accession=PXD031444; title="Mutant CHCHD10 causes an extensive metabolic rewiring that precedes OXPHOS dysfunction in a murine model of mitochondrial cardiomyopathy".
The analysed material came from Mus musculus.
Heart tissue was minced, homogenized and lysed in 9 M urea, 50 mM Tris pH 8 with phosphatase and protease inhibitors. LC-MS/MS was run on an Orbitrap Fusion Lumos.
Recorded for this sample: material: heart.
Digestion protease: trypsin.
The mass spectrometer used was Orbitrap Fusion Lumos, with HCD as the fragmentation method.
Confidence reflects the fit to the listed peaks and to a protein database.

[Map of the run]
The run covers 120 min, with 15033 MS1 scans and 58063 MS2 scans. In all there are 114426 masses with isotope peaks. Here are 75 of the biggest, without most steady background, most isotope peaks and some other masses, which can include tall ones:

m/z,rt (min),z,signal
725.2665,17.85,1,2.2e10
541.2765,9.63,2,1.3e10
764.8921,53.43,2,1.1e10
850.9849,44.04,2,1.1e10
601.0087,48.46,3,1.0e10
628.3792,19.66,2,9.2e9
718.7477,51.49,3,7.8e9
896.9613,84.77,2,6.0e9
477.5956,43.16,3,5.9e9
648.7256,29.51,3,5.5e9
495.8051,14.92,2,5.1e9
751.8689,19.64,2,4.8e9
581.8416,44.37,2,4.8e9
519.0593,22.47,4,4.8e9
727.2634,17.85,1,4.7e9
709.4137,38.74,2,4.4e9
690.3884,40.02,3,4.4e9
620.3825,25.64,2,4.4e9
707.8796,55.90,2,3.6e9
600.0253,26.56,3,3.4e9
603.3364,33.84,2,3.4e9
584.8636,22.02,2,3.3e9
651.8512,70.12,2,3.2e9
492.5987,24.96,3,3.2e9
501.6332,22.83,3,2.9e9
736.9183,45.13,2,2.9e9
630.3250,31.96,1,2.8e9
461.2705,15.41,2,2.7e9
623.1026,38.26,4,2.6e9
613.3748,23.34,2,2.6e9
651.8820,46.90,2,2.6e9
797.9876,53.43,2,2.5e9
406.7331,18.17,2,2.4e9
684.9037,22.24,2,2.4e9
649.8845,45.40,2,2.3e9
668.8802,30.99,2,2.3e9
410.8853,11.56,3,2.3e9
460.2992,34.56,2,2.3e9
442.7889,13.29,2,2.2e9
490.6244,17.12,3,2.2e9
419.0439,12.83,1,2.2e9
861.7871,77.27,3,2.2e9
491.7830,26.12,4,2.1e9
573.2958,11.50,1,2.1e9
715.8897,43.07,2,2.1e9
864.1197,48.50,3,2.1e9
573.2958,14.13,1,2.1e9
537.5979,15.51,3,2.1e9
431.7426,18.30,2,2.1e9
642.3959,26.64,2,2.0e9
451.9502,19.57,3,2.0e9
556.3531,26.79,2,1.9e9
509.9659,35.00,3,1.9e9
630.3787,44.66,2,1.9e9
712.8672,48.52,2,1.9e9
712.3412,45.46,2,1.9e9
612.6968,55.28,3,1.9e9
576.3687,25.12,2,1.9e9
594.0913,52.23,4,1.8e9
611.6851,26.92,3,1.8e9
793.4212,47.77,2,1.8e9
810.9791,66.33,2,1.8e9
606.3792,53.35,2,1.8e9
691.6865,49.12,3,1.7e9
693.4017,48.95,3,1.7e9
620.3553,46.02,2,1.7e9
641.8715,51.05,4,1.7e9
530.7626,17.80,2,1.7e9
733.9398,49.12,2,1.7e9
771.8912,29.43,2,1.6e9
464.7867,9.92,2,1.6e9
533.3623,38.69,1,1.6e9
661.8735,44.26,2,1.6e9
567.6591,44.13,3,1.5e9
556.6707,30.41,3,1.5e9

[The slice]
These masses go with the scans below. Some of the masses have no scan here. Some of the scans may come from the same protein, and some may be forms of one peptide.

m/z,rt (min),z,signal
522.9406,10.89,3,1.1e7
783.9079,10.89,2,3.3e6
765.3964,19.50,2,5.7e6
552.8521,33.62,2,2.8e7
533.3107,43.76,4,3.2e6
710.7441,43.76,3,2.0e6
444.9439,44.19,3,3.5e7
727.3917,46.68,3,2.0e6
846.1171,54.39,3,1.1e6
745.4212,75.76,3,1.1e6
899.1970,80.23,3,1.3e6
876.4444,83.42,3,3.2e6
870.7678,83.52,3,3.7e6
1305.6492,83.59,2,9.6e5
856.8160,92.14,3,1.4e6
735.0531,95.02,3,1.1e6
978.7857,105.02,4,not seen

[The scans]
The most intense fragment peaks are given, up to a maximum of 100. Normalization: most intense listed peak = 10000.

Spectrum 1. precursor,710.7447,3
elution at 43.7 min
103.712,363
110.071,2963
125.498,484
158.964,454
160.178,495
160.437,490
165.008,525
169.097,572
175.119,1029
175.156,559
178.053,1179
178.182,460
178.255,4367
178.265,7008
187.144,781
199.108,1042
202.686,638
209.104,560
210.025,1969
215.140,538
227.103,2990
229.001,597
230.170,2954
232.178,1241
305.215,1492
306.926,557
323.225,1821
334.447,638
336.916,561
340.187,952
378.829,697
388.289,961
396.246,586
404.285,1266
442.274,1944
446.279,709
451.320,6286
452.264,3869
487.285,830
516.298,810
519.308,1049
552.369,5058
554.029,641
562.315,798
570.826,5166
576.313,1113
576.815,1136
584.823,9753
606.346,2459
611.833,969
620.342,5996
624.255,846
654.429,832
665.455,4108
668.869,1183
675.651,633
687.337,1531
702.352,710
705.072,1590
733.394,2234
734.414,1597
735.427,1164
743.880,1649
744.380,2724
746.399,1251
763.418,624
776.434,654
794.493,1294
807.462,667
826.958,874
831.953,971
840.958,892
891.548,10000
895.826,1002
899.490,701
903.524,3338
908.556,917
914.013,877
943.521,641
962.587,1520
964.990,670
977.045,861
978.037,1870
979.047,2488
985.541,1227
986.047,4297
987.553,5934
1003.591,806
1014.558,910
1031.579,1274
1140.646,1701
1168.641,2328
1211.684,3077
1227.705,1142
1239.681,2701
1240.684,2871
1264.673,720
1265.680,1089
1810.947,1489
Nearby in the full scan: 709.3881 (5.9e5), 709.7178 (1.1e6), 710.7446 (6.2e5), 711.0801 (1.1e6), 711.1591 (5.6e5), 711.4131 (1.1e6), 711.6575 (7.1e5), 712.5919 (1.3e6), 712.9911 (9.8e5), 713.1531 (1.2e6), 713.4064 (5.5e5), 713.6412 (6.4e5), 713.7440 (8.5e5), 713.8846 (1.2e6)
Peptide matches:
- [TMTpro]-VDRLDGAHAPELTK[TMTpro], probability 99%
Source protein: Glutaredoxin-3 (Glrx3, Q9CQM9)
Fragment annotation:
451.32: y1
552.37: y2
665.46: y3
794.49: y4
891.55: y5
446.28: y5++
962.59: y6
1227.71: y9
404.29: b1
519.31: b2
903.52: b5
452.26: b5++
1031.58: b7
516.30: b7++
1168.64: b8
584.82: b8++
1239.68: b9
620.34: b9++
668.87: b10++
733.39: b11++
943.52: b6-NH3
1014.56: b7-NH3
576.31: b8-NH3++
611.83: b9-NH3++
831.95: b13-NH3++
1003.59: a7
1140.65: a8
1211.68: a9
705.07: parent-NH3+++
169.10: int(AP)
187.14: int(LT-CO)
199.11: int(PE-CO)
209.10: int(AH)
215.14: int(LT)
227.10: int(PE)
340.19: int(PEL)
110.07: imm. H
305.22: tag ion
576.82: b8-NH3++ 13C
1240.68: b9 13C

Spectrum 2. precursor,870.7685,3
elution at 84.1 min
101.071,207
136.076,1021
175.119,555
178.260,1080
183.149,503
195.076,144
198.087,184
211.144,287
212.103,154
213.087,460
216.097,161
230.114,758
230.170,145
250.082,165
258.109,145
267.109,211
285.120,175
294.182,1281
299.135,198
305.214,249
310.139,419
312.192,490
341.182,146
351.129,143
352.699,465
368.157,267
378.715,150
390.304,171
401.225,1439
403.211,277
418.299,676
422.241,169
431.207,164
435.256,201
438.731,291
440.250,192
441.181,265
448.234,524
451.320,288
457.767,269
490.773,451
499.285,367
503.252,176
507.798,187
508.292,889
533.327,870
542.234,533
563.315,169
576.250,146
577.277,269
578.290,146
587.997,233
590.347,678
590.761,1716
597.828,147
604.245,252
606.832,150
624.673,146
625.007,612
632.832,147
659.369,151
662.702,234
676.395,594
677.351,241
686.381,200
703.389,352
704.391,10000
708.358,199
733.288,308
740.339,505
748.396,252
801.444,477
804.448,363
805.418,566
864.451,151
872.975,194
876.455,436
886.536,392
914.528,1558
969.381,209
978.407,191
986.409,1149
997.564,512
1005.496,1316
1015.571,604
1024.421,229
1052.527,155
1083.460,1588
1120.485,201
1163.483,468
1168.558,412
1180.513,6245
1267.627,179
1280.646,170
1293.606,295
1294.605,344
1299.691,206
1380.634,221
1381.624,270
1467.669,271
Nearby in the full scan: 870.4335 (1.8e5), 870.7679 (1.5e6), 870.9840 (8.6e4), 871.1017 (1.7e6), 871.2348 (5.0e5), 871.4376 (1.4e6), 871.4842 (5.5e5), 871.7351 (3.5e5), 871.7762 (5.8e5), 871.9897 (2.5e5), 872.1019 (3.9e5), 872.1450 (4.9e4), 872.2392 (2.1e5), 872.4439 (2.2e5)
Peptide matches:
- [TMTpro]-LDGNPLTQSSLPPDMYEC[Carbamidomethyl]LR, probability 99%
Source protein: Lumican (Lum, P51885)
Fragment annotation:
175.12: y1
448.23: y3
577.28: y4
740.34: y5
986.41: y7
1083.46: y8
542.23: y8++
1180.51: y9
590.76: y9++
1293.61: y10
1380.63: y11
1467.67: y12
418.30: b1
533.33: b2
590.35: b3
704.39: b4
801.44: b5
914.53: b6
1015.57: b7
431.21: y3-NH3
969.38: y7-NH3
1163.48: y9-NH3
686.38: b4-H2O
997.56: b7-H2O
1299.69: b10-H2O
390.30: a1
676.40: a4
886.54: a6
183.15: int(PL-CO)
198.09: int(QS-H2O)
211.14: int(PL)
212.10: int(NP)
213.09: int(PD)
216.10: int(QS)
230.11: int(TQ)
294.18: int(PLT-H2O)
310.14: int(PPD)
312.19: int(PLT)
440.25: int(PLTQ)
441.18: int(PPDM)
604.25: int(PPDMY)
733.29: int(PPDMYE)
101.07: imm. Q
136.08: imm. Y
305.21: tag ion
1294.61: y10 13C

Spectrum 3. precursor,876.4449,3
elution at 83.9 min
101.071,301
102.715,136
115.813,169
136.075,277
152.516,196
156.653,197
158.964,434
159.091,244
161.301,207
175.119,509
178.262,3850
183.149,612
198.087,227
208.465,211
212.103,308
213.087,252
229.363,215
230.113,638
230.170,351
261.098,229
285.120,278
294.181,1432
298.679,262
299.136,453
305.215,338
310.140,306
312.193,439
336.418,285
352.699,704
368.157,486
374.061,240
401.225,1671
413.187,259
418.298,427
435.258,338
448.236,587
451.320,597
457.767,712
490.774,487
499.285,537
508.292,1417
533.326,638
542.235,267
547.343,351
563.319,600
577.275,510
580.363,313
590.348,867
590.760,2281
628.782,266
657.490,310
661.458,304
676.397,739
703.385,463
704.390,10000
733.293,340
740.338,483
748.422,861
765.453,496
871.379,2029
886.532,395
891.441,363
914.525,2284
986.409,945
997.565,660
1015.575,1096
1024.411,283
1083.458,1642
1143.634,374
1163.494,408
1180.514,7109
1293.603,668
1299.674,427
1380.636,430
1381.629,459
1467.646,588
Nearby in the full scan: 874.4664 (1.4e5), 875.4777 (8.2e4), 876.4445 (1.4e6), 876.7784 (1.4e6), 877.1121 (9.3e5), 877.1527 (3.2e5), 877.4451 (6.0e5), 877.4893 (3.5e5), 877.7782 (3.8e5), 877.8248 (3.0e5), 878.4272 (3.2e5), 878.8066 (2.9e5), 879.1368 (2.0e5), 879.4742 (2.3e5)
Peptide matches:
- [TMTpro]-LDGNPLTQSSLP[Oxidation]PDMYEC[Carbamidomethyl]LR selected as M+1, probability 90%
Source protein: Lumican (Lum, P51885)
Fragment annotation:
175.12: y1
448.24: y3
577.28: y4
740.34: y5
871.38: y6
986.41: y7
1083.46: y8
542.24: y8++
418.30: b1
533.33: b2
590.35: b3
704.39: b4
914.53: b6
1015.58: b7
1143.63: b8
997.57: b7-H2O
1299.67: b10-H2O
676.40: a4
886.53: a6
294.18: int(PLT-H2O)
312.19: int(PLT)
101.07: imm. Q
136.08: imm. Y
305.22: tag ion

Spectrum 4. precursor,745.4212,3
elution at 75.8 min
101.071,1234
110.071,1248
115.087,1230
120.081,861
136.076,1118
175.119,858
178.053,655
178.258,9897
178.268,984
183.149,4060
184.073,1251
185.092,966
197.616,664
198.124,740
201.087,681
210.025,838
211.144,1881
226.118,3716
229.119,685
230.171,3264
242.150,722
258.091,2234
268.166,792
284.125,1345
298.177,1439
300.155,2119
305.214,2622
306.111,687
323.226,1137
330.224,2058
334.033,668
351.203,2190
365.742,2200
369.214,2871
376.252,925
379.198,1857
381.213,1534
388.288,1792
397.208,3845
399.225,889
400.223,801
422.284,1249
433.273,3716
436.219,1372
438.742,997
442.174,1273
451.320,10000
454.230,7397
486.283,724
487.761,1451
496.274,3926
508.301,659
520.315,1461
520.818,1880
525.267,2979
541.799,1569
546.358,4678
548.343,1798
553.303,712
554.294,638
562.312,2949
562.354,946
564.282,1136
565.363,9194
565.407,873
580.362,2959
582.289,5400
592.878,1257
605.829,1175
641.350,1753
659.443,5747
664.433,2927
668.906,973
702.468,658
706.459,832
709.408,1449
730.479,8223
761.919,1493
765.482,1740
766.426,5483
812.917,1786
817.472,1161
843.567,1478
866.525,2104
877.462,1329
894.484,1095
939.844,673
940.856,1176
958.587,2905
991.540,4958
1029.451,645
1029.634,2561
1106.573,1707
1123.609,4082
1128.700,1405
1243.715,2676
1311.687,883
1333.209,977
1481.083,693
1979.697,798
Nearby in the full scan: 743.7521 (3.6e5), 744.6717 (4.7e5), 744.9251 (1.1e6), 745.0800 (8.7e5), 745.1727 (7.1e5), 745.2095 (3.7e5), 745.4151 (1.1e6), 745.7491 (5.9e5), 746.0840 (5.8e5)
Peptide matches:
- [TMTpro]-QLLALDAVDPQGEEK[TMTpro], probability 99%
Source protein: BAG family molecular chaperone regulator 5 (Bag5, Q8CI32)
Fragment annotation:
451.32: y1
580.36: y2
709.41: y3
766.43: y4
894.48: y5
991.54: y6
496.27: y6++
1106.57: y7
433.27: b1
546.36: b2
659.44: b3
730.48: b4
843.57: b5
958.59: b6
1029.63: b7
1128.70: b8
1243.72: b9
562.35: y2-H2O
877.46: y5-NH3
438.74: y5-H2O++
487.76: y6-NH3++
300.16: int(ALD)
399.23: int(LDAV)
101.07: imm. Q
305.21: tag ion

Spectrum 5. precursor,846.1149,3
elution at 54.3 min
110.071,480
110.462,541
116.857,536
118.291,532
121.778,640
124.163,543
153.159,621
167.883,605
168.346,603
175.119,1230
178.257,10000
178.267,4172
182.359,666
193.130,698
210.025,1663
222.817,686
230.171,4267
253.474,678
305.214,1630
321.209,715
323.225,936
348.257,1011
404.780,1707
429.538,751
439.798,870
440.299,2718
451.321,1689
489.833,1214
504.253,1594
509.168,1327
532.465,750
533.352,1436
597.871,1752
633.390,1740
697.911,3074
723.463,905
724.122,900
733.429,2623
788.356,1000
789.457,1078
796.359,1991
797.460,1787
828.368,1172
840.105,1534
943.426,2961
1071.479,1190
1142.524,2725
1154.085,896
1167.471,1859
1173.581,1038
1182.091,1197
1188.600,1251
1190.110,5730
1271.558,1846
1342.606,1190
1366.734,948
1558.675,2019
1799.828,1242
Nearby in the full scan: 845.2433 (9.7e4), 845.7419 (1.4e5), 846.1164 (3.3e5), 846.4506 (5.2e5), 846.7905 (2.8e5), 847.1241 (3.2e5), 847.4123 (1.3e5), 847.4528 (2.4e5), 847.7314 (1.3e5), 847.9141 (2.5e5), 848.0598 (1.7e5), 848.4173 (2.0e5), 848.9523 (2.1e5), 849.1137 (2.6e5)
Peptide matches:
- [TMTpro]-K[TMTpro]AAVSEAEAQFYEQNSR, probability 99%
Source protein: Alpha-N-acetylglucosaminidase (Naglu, O88325)
Fragment annotation:
175.12: y1
504.25: y4
796.36: y6
943.43: y7
1071.48: y8
1142.52: y9
1271.56: y10
1342.61: y11
1558.68: y13
1799.83: y16
404.78: b2++
440.30: b3++
489.83: b4++
533.35: b5++
597.87: b6++
633.39: b7++
697.91: b8++
733.43: b9++
797.46: b10++
840.11: parent-H2O+++
305.21: tag ion

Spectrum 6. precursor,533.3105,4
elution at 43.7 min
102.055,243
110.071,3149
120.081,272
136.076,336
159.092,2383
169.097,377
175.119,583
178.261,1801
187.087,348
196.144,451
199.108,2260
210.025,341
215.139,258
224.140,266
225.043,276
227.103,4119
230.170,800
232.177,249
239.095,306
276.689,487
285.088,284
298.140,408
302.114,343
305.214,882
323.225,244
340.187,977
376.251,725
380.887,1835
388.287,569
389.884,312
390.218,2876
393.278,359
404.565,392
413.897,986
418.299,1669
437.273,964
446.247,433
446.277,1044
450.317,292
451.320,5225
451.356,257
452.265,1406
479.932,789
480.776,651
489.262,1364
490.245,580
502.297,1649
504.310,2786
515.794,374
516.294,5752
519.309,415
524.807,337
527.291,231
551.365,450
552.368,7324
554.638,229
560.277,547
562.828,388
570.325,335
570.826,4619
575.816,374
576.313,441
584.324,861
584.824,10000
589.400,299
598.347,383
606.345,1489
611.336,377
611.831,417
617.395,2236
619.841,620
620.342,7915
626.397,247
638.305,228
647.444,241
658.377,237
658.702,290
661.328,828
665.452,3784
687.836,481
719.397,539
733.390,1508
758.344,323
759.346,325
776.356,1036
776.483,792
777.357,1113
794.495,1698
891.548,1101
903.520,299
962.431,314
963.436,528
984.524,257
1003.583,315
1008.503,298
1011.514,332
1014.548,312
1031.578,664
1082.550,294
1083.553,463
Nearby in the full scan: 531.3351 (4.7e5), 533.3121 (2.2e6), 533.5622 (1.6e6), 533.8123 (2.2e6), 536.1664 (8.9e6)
Same neutral mass as scan 1, in a different charge state and at about the same time. The peaks in common include scan 1's b9++, b11++, y1, y2, y3, y4, y5 and y5++.
Peptide matches:
- [TMTpro]-VDRLDGAHAPELTK[TMTpro], probability 99%
Source protein: Glutaredoxin-3 (Glrx3, Q9CQM9)
Fragment annotation:
451.32: y1
552.37: y2
276.69: y2++
665.45: y3
794.50: y4
891.55: y5
446.28: y5++
576.31: y13+++
519.31: b2
903.52: b5
452.27: b5++
480.78: b6++
1031.58: b7
516.29: b7++
584.82: b8++
390.22: b8+++
620.34: b9++
413.90: b9+++
446.25: b10+++
733.39: b11++
489.26: b11+++
647.44: y3-H2O
776.48: y4-H2O
437.27: y5-H2O++
1014.55: b7-NH3
575.82: b8-H2O++
611.34: b9-H2O++
611.83: b9-NH3++
1003.58: a7
169.10: int(AP)
199.11: int(PE-CO)
215.14: int(LT)
227.10: int(PE)
298.14: int(APE)
340.19: int(PEL)
102.06: imm. E
110.07: imm. H
305.21: tag ion

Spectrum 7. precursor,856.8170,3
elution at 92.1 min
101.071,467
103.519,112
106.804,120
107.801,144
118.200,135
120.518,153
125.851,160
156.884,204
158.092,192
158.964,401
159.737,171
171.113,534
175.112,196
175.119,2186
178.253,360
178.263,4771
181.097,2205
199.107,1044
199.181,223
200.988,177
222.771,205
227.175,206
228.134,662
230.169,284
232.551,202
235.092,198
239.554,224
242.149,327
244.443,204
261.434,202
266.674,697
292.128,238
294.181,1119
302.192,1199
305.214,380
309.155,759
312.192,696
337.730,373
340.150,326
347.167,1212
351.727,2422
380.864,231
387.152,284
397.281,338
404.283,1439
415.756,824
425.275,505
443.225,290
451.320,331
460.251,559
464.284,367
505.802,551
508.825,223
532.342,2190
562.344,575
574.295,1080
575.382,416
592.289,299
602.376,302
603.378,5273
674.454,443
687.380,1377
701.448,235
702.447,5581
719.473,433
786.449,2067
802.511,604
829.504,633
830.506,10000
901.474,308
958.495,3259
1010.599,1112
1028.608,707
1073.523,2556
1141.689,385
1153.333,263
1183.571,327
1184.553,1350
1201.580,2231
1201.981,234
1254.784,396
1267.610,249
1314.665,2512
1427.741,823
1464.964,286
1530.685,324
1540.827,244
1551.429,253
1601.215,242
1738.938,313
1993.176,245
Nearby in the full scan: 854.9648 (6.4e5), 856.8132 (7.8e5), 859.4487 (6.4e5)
Peptide matches:
- [TMTpro]-VQAVQPTLILQDGDVINLGDR, probability 99%
Source protein: Acyl-coenzyme A thioesterase MBLAC2 (Mblac2, Q8BL86)
Fragment annotation:
175.12: y1
347.17: y3
460.25: y4
574.30: y5
687.38: y6
786.45: y7
901.47: y8
958.50: y9
1073.52: y10
1201.58: y11
1314.67: y12
1427.74: y13
1540.83: y14
1738.94: y16
404.28: b1
532.34: b2
603.38: b3
702.45: b4
830.51: b5
1028.61: b7
1141.69: b8
1254.78: b9
158.09: y1-NH3
443.23: y4-NH3
1183.57: y11-H2O
1184.55: y11-NH3
592.29: y11-H2O++
1010.60: b7-H2O
575.38: a3
674.45: a4
802.51: a5
171.11: int(AV)
181.10: int(PT-H2O)
199.11: int(PT)
199.18: int(LI-CO)
227.18: int(LI)
228.13: int(VQ)
242.15: int(LQ)
294.18: int(PTL-H2O)
312.19: int(PTL)
387.15: int(DGDV)
425.28: int(PTLI)
101.07: imm. Q
305.21: tag ion

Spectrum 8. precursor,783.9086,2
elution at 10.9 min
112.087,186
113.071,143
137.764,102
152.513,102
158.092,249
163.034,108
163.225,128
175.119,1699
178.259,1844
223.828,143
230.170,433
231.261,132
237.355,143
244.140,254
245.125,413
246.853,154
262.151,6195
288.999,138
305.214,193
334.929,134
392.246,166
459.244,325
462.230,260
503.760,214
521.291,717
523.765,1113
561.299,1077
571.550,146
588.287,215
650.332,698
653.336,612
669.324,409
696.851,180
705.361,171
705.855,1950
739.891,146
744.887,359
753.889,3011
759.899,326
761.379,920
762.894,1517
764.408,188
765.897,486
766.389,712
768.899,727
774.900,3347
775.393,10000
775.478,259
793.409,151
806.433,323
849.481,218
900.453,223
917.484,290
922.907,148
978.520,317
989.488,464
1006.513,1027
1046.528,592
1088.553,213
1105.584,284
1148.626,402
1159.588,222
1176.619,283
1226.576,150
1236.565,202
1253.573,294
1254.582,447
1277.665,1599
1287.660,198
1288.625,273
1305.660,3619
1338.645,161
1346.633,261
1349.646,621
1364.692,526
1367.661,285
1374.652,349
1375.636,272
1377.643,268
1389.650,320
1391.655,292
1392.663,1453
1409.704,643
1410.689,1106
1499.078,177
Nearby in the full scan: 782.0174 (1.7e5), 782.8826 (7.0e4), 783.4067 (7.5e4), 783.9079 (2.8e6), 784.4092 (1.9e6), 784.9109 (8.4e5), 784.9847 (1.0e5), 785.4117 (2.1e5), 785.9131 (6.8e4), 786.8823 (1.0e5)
Peptide matches:
- [TMTpro]-SEERAEVAESR, probability 99%
Source protein: Isoform 2 of Tropomyosin beta chain (Tpm2, P58774-2) (or a close relative)
Fragment annotation:
175.12: y1
262.15: y2
462.23: y4
561.30: y5
761.38: y7
917.48: y8
459.24: y8++
1046.53: y9
523.77: y9++
588.29: y10++
392.25: b1
521.29: b2
650.33: b3
806.43: b4
1006.51: b6
503.76: b6++
1105.58: b7
1176.62: b8
1305.66: b9
653.34: b9++
696.85: b10++
158.09: y1-NH3
244.14: y2-H2O
245.13: y2-NH3
900.45: y8-NH3
989.49: b6-NH3
1088.55: b7-NH3
1159.59: b8-NH3
1287.66: b9-H2O
1288.63: b9-NH3
978.52: a6
1148.63: a8
1277.67: a9
774.90: parent-H2O++
775.39: parent-NH3++
112.09: imm. R-NH3
305.21: tag ion

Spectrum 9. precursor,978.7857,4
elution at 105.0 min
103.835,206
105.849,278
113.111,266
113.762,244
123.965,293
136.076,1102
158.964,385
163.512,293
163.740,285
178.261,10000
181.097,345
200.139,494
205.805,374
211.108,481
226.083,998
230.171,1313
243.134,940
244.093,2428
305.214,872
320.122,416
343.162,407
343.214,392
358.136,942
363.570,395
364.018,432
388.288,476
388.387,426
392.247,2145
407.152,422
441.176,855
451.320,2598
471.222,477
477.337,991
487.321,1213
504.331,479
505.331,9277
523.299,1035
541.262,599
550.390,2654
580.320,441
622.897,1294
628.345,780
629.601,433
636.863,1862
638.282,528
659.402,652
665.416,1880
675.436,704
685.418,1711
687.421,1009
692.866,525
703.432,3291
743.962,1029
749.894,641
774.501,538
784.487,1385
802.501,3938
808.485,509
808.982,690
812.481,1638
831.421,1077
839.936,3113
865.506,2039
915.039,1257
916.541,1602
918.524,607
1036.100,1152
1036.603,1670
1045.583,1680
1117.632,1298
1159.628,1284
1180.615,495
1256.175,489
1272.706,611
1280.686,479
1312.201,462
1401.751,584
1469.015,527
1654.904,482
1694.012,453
Peptide matches:
- [TMTpro]-SIPTVNENLENYYLEVNELEK[TMTpro]FDVK[TMTpro], probability 99%
Source protein: Lumican (Lum, P51885)
Fragment annotation:
451.32: y1
550.39: y2
665.42: y3
812.48: y4
622.90: y5++
687.42: y6++
743.96: y7++
808.49: y8++
865.51: y9++
915.04: y10++
1036.10: y12++
1117.63: y13++
1256.18: y15++
392.25: b1
505.33: b2
703.43: b4
802.50: b5
916.54: b6
1045.58: b7
1159.63: b8
1272.71: b9
1401.75: b10
1312.20: y16-NH3++
487.32: b2-H2O
685.42: b4-H2O
784.49: b5-H2O
477.34: a2
675.44: a4
774.50: a5
226.08: int(NE-H2O)
243.13: int(LE)
244.09: int(NE)
343.16: int(VNE)
358.14: int(NEN)
441.18: int(NYY)
471.22: int(NENL)
541.26: int(PTVNE)
136.08: imm. Y
305.21: tag ion
808.98: y8++ 13C
1036.60: y12++ 13C

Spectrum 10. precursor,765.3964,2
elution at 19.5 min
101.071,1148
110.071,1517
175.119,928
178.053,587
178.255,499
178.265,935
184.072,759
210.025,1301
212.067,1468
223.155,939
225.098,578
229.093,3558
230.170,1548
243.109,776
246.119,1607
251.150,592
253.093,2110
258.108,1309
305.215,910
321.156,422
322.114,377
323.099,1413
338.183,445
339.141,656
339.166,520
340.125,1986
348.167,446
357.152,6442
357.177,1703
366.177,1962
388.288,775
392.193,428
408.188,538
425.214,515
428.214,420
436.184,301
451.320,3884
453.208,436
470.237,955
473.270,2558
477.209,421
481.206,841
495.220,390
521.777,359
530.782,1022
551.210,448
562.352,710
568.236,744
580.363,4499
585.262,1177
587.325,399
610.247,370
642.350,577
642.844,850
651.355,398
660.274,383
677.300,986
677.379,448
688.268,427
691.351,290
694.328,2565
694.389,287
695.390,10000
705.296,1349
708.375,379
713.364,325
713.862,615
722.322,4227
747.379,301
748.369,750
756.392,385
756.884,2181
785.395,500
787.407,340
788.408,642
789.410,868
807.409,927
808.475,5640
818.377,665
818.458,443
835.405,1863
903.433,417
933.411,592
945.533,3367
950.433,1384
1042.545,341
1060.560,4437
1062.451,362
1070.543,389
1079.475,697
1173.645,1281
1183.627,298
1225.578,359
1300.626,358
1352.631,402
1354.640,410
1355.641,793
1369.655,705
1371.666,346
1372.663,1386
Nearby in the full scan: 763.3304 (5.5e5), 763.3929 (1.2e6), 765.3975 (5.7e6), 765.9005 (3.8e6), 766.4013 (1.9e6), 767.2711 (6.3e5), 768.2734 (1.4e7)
Peptide matches:
- NNQIDHIDEK[TMTpro], probability 99%
Source protein: Lumican (Lum, P51885)
Fragment annotation:
451.32: y1
580.36: y2
695.39: y3
808.48: y4
945.53: y5
473.27: y5++
1060.56: y6
530.78: y6++
1173.65: y7
587.33: y7++
651.36: y8++
708.38: y9++
229.09: b2
357.15: b3
470.24: b4
585.26: b5
722.32: b6
835.41: b7
950.43: b8
1079.48: b9
562.35: y2-H2O
677.38: y3-H2O
1042.55: y6-H2O
521.78: y6-H2O++
642.35: y8-H2O++
642.84: y8-NH3++
212.07: b2-NH3
339.14: b3-H2O
340.13: b3-NH3
453.21: b4-NH3
568.24: b5-NH3
705.30: b6-NH3
818.38: b7-NH3
933.41: b8-NH3
1062.45: b9-NH3
694.33: a6
807.41: a7
756.39: parent-H2O++
756.88: parent-NH3++
223.16: int(HI-CO)
225.10: int(DH-CO)
243.11: int(NQ)
251.15: int(HI)
253.09: int(DH)
357.18: int(QID)
366.18: int(IDH)
481.21: int(DHID)
495.22: int(HIDE)
101.07: imm. Q
110.07: imm. H
305.22: tag ion

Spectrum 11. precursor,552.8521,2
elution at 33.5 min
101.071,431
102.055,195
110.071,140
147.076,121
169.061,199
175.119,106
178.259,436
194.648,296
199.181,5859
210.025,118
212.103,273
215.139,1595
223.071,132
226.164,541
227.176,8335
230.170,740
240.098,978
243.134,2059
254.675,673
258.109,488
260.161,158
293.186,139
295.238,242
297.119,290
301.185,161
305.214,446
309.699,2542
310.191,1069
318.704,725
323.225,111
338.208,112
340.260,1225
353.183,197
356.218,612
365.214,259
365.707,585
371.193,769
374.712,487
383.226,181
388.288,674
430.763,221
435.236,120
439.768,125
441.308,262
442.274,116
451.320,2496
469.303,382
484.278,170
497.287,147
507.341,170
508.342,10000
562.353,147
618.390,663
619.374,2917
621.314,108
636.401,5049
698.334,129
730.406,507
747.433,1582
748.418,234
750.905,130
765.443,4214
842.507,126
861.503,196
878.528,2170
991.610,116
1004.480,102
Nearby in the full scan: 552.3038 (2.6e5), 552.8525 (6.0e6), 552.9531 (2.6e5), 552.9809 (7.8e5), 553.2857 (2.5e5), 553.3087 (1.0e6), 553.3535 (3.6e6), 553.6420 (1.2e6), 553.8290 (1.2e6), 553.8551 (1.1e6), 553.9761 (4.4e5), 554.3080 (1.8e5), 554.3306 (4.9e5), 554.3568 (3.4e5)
Peptide matches:
- LLEIQGK[TMTpro], probability 99%
Source protein: General transcription factor 3C polypeptide 4 (Gtf3c4, Q8BMQ2)
Fragment annotation:
451.32: y1
508.34: y2
636.40: y3
878.53: y5
439.77: y5++
991.61: y6
227.18: b2
356.22: b3
469.30: b4
618.39: y3-H2O
619.37: y3-NH3
861.50: y5-NH3
430.76: y5-H2O++
338.21: b3-H2O
199.18: a2
441.31: a4
215.14: int(LE-CO)
243.13: int(LE)
353.18: int(EIQ-H2O)
371.19: int(EIQ)
484.28: int(LEIQ)
101.07: imm. Q
102.06: imm. E
305.21: tag ion

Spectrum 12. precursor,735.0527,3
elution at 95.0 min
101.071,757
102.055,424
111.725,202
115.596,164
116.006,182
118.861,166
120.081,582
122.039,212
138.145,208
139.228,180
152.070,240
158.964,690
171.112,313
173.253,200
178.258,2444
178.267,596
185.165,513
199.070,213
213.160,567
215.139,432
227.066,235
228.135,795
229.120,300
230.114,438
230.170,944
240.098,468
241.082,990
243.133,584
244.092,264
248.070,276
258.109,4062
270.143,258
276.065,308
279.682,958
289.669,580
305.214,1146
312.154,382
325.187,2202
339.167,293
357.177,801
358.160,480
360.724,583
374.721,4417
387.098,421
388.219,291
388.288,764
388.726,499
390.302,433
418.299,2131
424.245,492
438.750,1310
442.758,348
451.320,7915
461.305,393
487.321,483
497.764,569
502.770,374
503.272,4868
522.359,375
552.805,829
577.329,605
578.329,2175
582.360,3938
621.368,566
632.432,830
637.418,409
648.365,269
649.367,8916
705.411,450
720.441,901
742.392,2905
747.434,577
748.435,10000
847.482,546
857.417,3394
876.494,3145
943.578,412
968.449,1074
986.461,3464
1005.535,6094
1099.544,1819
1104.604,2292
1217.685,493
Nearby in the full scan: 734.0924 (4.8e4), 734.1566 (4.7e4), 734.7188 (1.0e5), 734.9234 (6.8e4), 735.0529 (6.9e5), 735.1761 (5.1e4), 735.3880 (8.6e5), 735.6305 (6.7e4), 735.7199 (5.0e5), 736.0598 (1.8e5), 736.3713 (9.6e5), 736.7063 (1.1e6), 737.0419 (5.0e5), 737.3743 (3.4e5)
Peptide matches:
- [TMTpro]-IC[Carbamidomethyl]AVQEVIEDC[Carbamidomethyl]MK[TMTpro], probability 99%
Source protein: BAG family molecular chaperone regulator 5 (Bag5, Q8CI32)
Fragment annotation:
451.32: y1
582.36: y2
742.39: y3
857.42: y4
986.46: y5
1099.54: y6
418.30: b1
578.33: b2
649.37: b3
748.44: b4
876.49: b5
1005.54: b6
1104.60: b7
1217.69: b8
968.45: y5-H2O
390.30: a1
621.37: a3
720.44: a4
171.11: int(AV)
185.17: int(VI-CO)
213.16: int(VI)
215.14: int(IE-CO)
228.14: int(VQ)
229.12: int(EV)
230.11: int(QE-CO)
240.10: int(QE-H2O)
243.13: int(IE)
248.07: int(DC[Carbamidomethyl]-CO)
258.11: int(QE)
276.07: int(DC[Carbamidomethyl])
339.17: int(VQE-H2O)
357.18: int(VQE)
358.16: int(IED)
101.07: imm. Q
102.06: imm. E
305.21: tag ion

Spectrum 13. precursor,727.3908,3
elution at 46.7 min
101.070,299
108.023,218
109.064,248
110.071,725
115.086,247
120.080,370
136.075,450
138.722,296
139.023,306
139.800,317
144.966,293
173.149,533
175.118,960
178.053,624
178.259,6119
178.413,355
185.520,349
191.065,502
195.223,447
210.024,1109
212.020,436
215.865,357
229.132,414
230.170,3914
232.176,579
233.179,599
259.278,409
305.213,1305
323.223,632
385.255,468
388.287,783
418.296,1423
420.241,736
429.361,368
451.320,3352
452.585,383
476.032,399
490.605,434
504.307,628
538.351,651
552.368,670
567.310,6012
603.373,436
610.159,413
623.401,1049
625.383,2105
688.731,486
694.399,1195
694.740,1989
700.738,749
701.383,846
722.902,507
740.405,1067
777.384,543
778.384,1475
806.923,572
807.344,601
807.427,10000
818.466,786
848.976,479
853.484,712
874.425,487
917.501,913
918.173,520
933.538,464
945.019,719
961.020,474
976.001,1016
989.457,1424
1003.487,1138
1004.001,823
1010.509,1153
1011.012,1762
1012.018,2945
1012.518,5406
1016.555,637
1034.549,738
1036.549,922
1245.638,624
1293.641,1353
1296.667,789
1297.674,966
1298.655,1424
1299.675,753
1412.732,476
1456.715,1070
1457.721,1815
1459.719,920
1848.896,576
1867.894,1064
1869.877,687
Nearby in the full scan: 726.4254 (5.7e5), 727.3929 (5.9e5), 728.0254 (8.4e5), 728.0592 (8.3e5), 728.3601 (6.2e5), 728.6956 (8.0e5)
Peptide matches:
- [TMTpro]-FDPDRTQYIDSSK[TMTpro], probability 99%
Source protein: Sodium channel protein type 7 subunit alpha (Scn7a, B1AYL1)
Fragment annotation:
451.32: y1
538.35: y2
625.38: y3
740.41: y4
853.48: y5
1016.56: y6
701.38: y9++
807.43: y11++
567.31: b2
1036.55: b6
778.38: b10++
101.07: imm. Q
120.08: imm. F
136.08: imm. Y
305.21: tag ion

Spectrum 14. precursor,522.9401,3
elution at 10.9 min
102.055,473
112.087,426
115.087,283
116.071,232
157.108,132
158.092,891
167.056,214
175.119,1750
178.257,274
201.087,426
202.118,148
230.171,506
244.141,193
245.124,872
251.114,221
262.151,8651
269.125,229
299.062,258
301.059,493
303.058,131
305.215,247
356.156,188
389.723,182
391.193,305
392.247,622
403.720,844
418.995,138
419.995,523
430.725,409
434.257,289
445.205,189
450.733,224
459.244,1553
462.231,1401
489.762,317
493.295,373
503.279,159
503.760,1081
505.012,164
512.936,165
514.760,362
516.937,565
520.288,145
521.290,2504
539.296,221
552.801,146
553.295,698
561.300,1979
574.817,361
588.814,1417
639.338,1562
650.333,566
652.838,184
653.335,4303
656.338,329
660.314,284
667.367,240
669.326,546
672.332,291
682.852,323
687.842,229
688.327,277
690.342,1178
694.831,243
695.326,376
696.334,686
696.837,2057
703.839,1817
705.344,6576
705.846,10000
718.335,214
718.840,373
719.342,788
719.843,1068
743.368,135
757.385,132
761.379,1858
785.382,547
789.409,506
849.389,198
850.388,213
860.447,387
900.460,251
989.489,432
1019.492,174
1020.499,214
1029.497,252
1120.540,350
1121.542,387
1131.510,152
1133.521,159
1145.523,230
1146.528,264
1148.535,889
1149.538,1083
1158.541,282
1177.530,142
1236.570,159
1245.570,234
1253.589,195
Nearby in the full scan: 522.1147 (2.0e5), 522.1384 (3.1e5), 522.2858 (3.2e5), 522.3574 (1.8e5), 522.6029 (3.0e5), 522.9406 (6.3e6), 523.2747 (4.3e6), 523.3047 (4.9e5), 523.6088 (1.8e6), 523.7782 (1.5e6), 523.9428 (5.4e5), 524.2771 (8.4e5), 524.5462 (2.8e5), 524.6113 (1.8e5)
Same neutral mass as scan 8, at another charge and at about the same time. The peaks in common include scan 8's b6++, b9++, y1, y2, y4, y5, y7 and y8++.
Peptide matches:
- [TMTpro]-SEERAEVAESR, probability 99%
Source protein: Isoform 2 of Tropomyosin beta chain (Tpm2, P58774-2) (or a close relative)
Fragment annotation:
175.12: y1
262.15: y2
391.19: y3
462.23: y4
561.30: y5
690.34: y6
761.38: y7
459.24: y8++
392.25: b1
521.29: b2
650.33: b3
403.72: b4++
503.76: b6++
553.30: b7++
588.81: b8++
653.34: b9++
157.11: y1-H2O
158.09: y1-NH3
244.14: y2-H2O
245.12: y2-NH3
445.21: y4-NH3
672.33: y6-H2O
743.37: y7-H2O
900.46: y8-NH3
450.73: y8-NH3++
1029.50: y9-NH3
514.76: y9-H2O++
1158.54: y10-NH3
503.28: b2-H2O
789.41: b4-NH3
860.45: b5-NH3
430.73: b5-NH3++
989.49: b6-NH3
687.84: b10-H2O++
493.30: a2
516.94: parent-H2O+++
201.09: int(AE)
102.06: imm. E
112.09: imm. R-NH3
305.22: tag ion

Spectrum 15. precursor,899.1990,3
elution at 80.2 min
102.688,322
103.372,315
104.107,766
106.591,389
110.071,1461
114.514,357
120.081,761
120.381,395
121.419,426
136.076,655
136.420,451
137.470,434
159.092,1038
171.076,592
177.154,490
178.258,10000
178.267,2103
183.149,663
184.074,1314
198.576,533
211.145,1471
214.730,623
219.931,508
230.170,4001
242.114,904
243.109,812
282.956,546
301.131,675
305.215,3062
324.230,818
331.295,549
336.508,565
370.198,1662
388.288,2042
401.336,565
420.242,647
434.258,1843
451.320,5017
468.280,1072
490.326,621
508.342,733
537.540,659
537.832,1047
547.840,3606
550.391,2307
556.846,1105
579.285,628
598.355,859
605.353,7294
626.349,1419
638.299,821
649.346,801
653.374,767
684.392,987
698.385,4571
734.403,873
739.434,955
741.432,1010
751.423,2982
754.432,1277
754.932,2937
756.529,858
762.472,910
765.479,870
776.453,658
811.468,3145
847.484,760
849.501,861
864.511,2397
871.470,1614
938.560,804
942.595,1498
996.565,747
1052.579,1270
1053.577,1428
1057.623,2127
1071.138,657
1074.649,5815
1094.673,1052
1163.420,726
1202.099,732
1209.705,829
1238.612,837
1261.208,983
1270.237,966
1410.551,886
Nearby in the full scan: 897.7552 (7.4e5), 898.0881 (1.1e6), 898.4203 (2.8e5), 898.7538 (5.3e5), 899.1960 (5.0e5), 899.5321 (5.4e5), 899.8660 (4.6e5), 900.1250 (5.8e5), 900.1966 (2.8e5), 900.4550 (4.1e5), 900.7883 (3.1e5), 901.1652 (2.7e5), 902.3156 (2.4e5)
Peptide matches:
- [TMTpro]-ELK[TMTpro]DN[Deamidated]GELLPILK[TMTpro]GEN, probability 99%
Source protein: Glutaredoxin-3 (Glrx3, Q9CQM9)
Fragment annotation:
751.42: y4
864.51: y5
1074.65: y7
537.83: y7++
434.26: b1
490.33: b3++
1094.67: b4
547.84: b4++
1209.71: b5
605.35: b5++
698.39: b7++
754.93: b8++
811.47: b9++
734.40: y4-NH3
847.48: y5-NH3
1057.62: y7-NH3
324.23: int(LLP)
756.53: int(PILK[TMTpro])
776.45: int(LK[TMTpro]DN[Deamidated])
942.60: int(PILK[TMTpro]GE)
305.22: tag ion

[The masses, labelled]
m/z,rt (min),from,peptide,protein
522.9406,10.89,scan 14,[TMTpro]-SEERAEVAESR,Tpm2 (or a close relative)
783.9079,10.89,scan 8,[TMTpro]-SEERAEVAESR,Tpm2 (or a close relative)
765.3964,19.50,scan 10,NNQIDHIDEK[TMTpro],Lum
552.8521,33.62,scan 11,LLEIQGK[TMTpro],Gtf3c4
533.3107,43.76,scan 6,[TMTpro]-VDRLDGAHAPELTK[TMTpro],Glrx3
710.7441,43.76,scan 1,[TMTpro]-VDRLDGAHAPELTK[TMTpro],Glrx3
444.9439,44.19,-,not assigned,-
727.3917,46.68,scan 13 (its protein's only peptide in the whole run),[TMTpro]-FDPDRTQYIDSSK[TMTpro],Scn7a (rests on one peptide)
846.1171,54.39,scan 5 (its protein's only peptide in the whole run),[TMTpro]-K[TMTpro]AAVSEAEAQFYEQNSR,Naglu (rests on one peptide)
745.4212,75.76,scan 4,[TMTpro]-QLLALDAVDPQGEEK[TMTpro],Bag5
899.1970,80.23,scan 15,[TMTpro]-ELK[TMTpro]DN[Deamidated]GELLPILK[TMTpro]GEN,Glrx3
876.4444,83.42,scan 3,[TMTpro]-LDGNPLTQSSLP[Oxidation]PDMYEC[Carbamidomethyl]LR selected as M+1,Lum
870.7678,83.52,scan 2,[TMTpro]-LDGNPLTQSSLPPDMYEC[Carbamidomethyl]LR,Lum
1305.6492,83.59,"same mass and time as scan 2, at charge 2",[TMTpro]-LDGNPLTQSSLPPDMYEC[Carbamidomethyl]LR,Lum
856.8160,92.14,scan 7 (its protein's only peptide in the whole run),[TMTpro]-VQAVQPTLILQDGDVINLGDR,Mblac2 (rests on one peptide)
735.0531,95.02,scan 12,[TMTpro]-IC[Carbamidomethyl]AVQEVIEDC[Carbamidomethyl]MK[TMTpro],Bag5
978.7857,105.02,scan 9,[TMTpro]-SIPTVNENLENYYLEVNELEK[TMTpro]FDVK[TMTpro],Lum

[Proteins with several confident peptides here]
- Scans 1, 6 and 15: 2 peptides of Glutaredoxin-3 (Glrx3, Q9CQM9). These scans cover residues 99-112 and 322-337 of its 337 residues.
- Scans 2, 3, 9 and 10: 3 peptides of Lumican (Lum, P51885). These scans cover residues 75-84, 268-292 and 311-330 of its 338 residues.
- Scans 4 and 12: 2 peptides of BAG family molecular chaperone regulator 5 (Bag5, Q8CI32). These scans cover residues 156-168 and 405-419 of its 447 residues.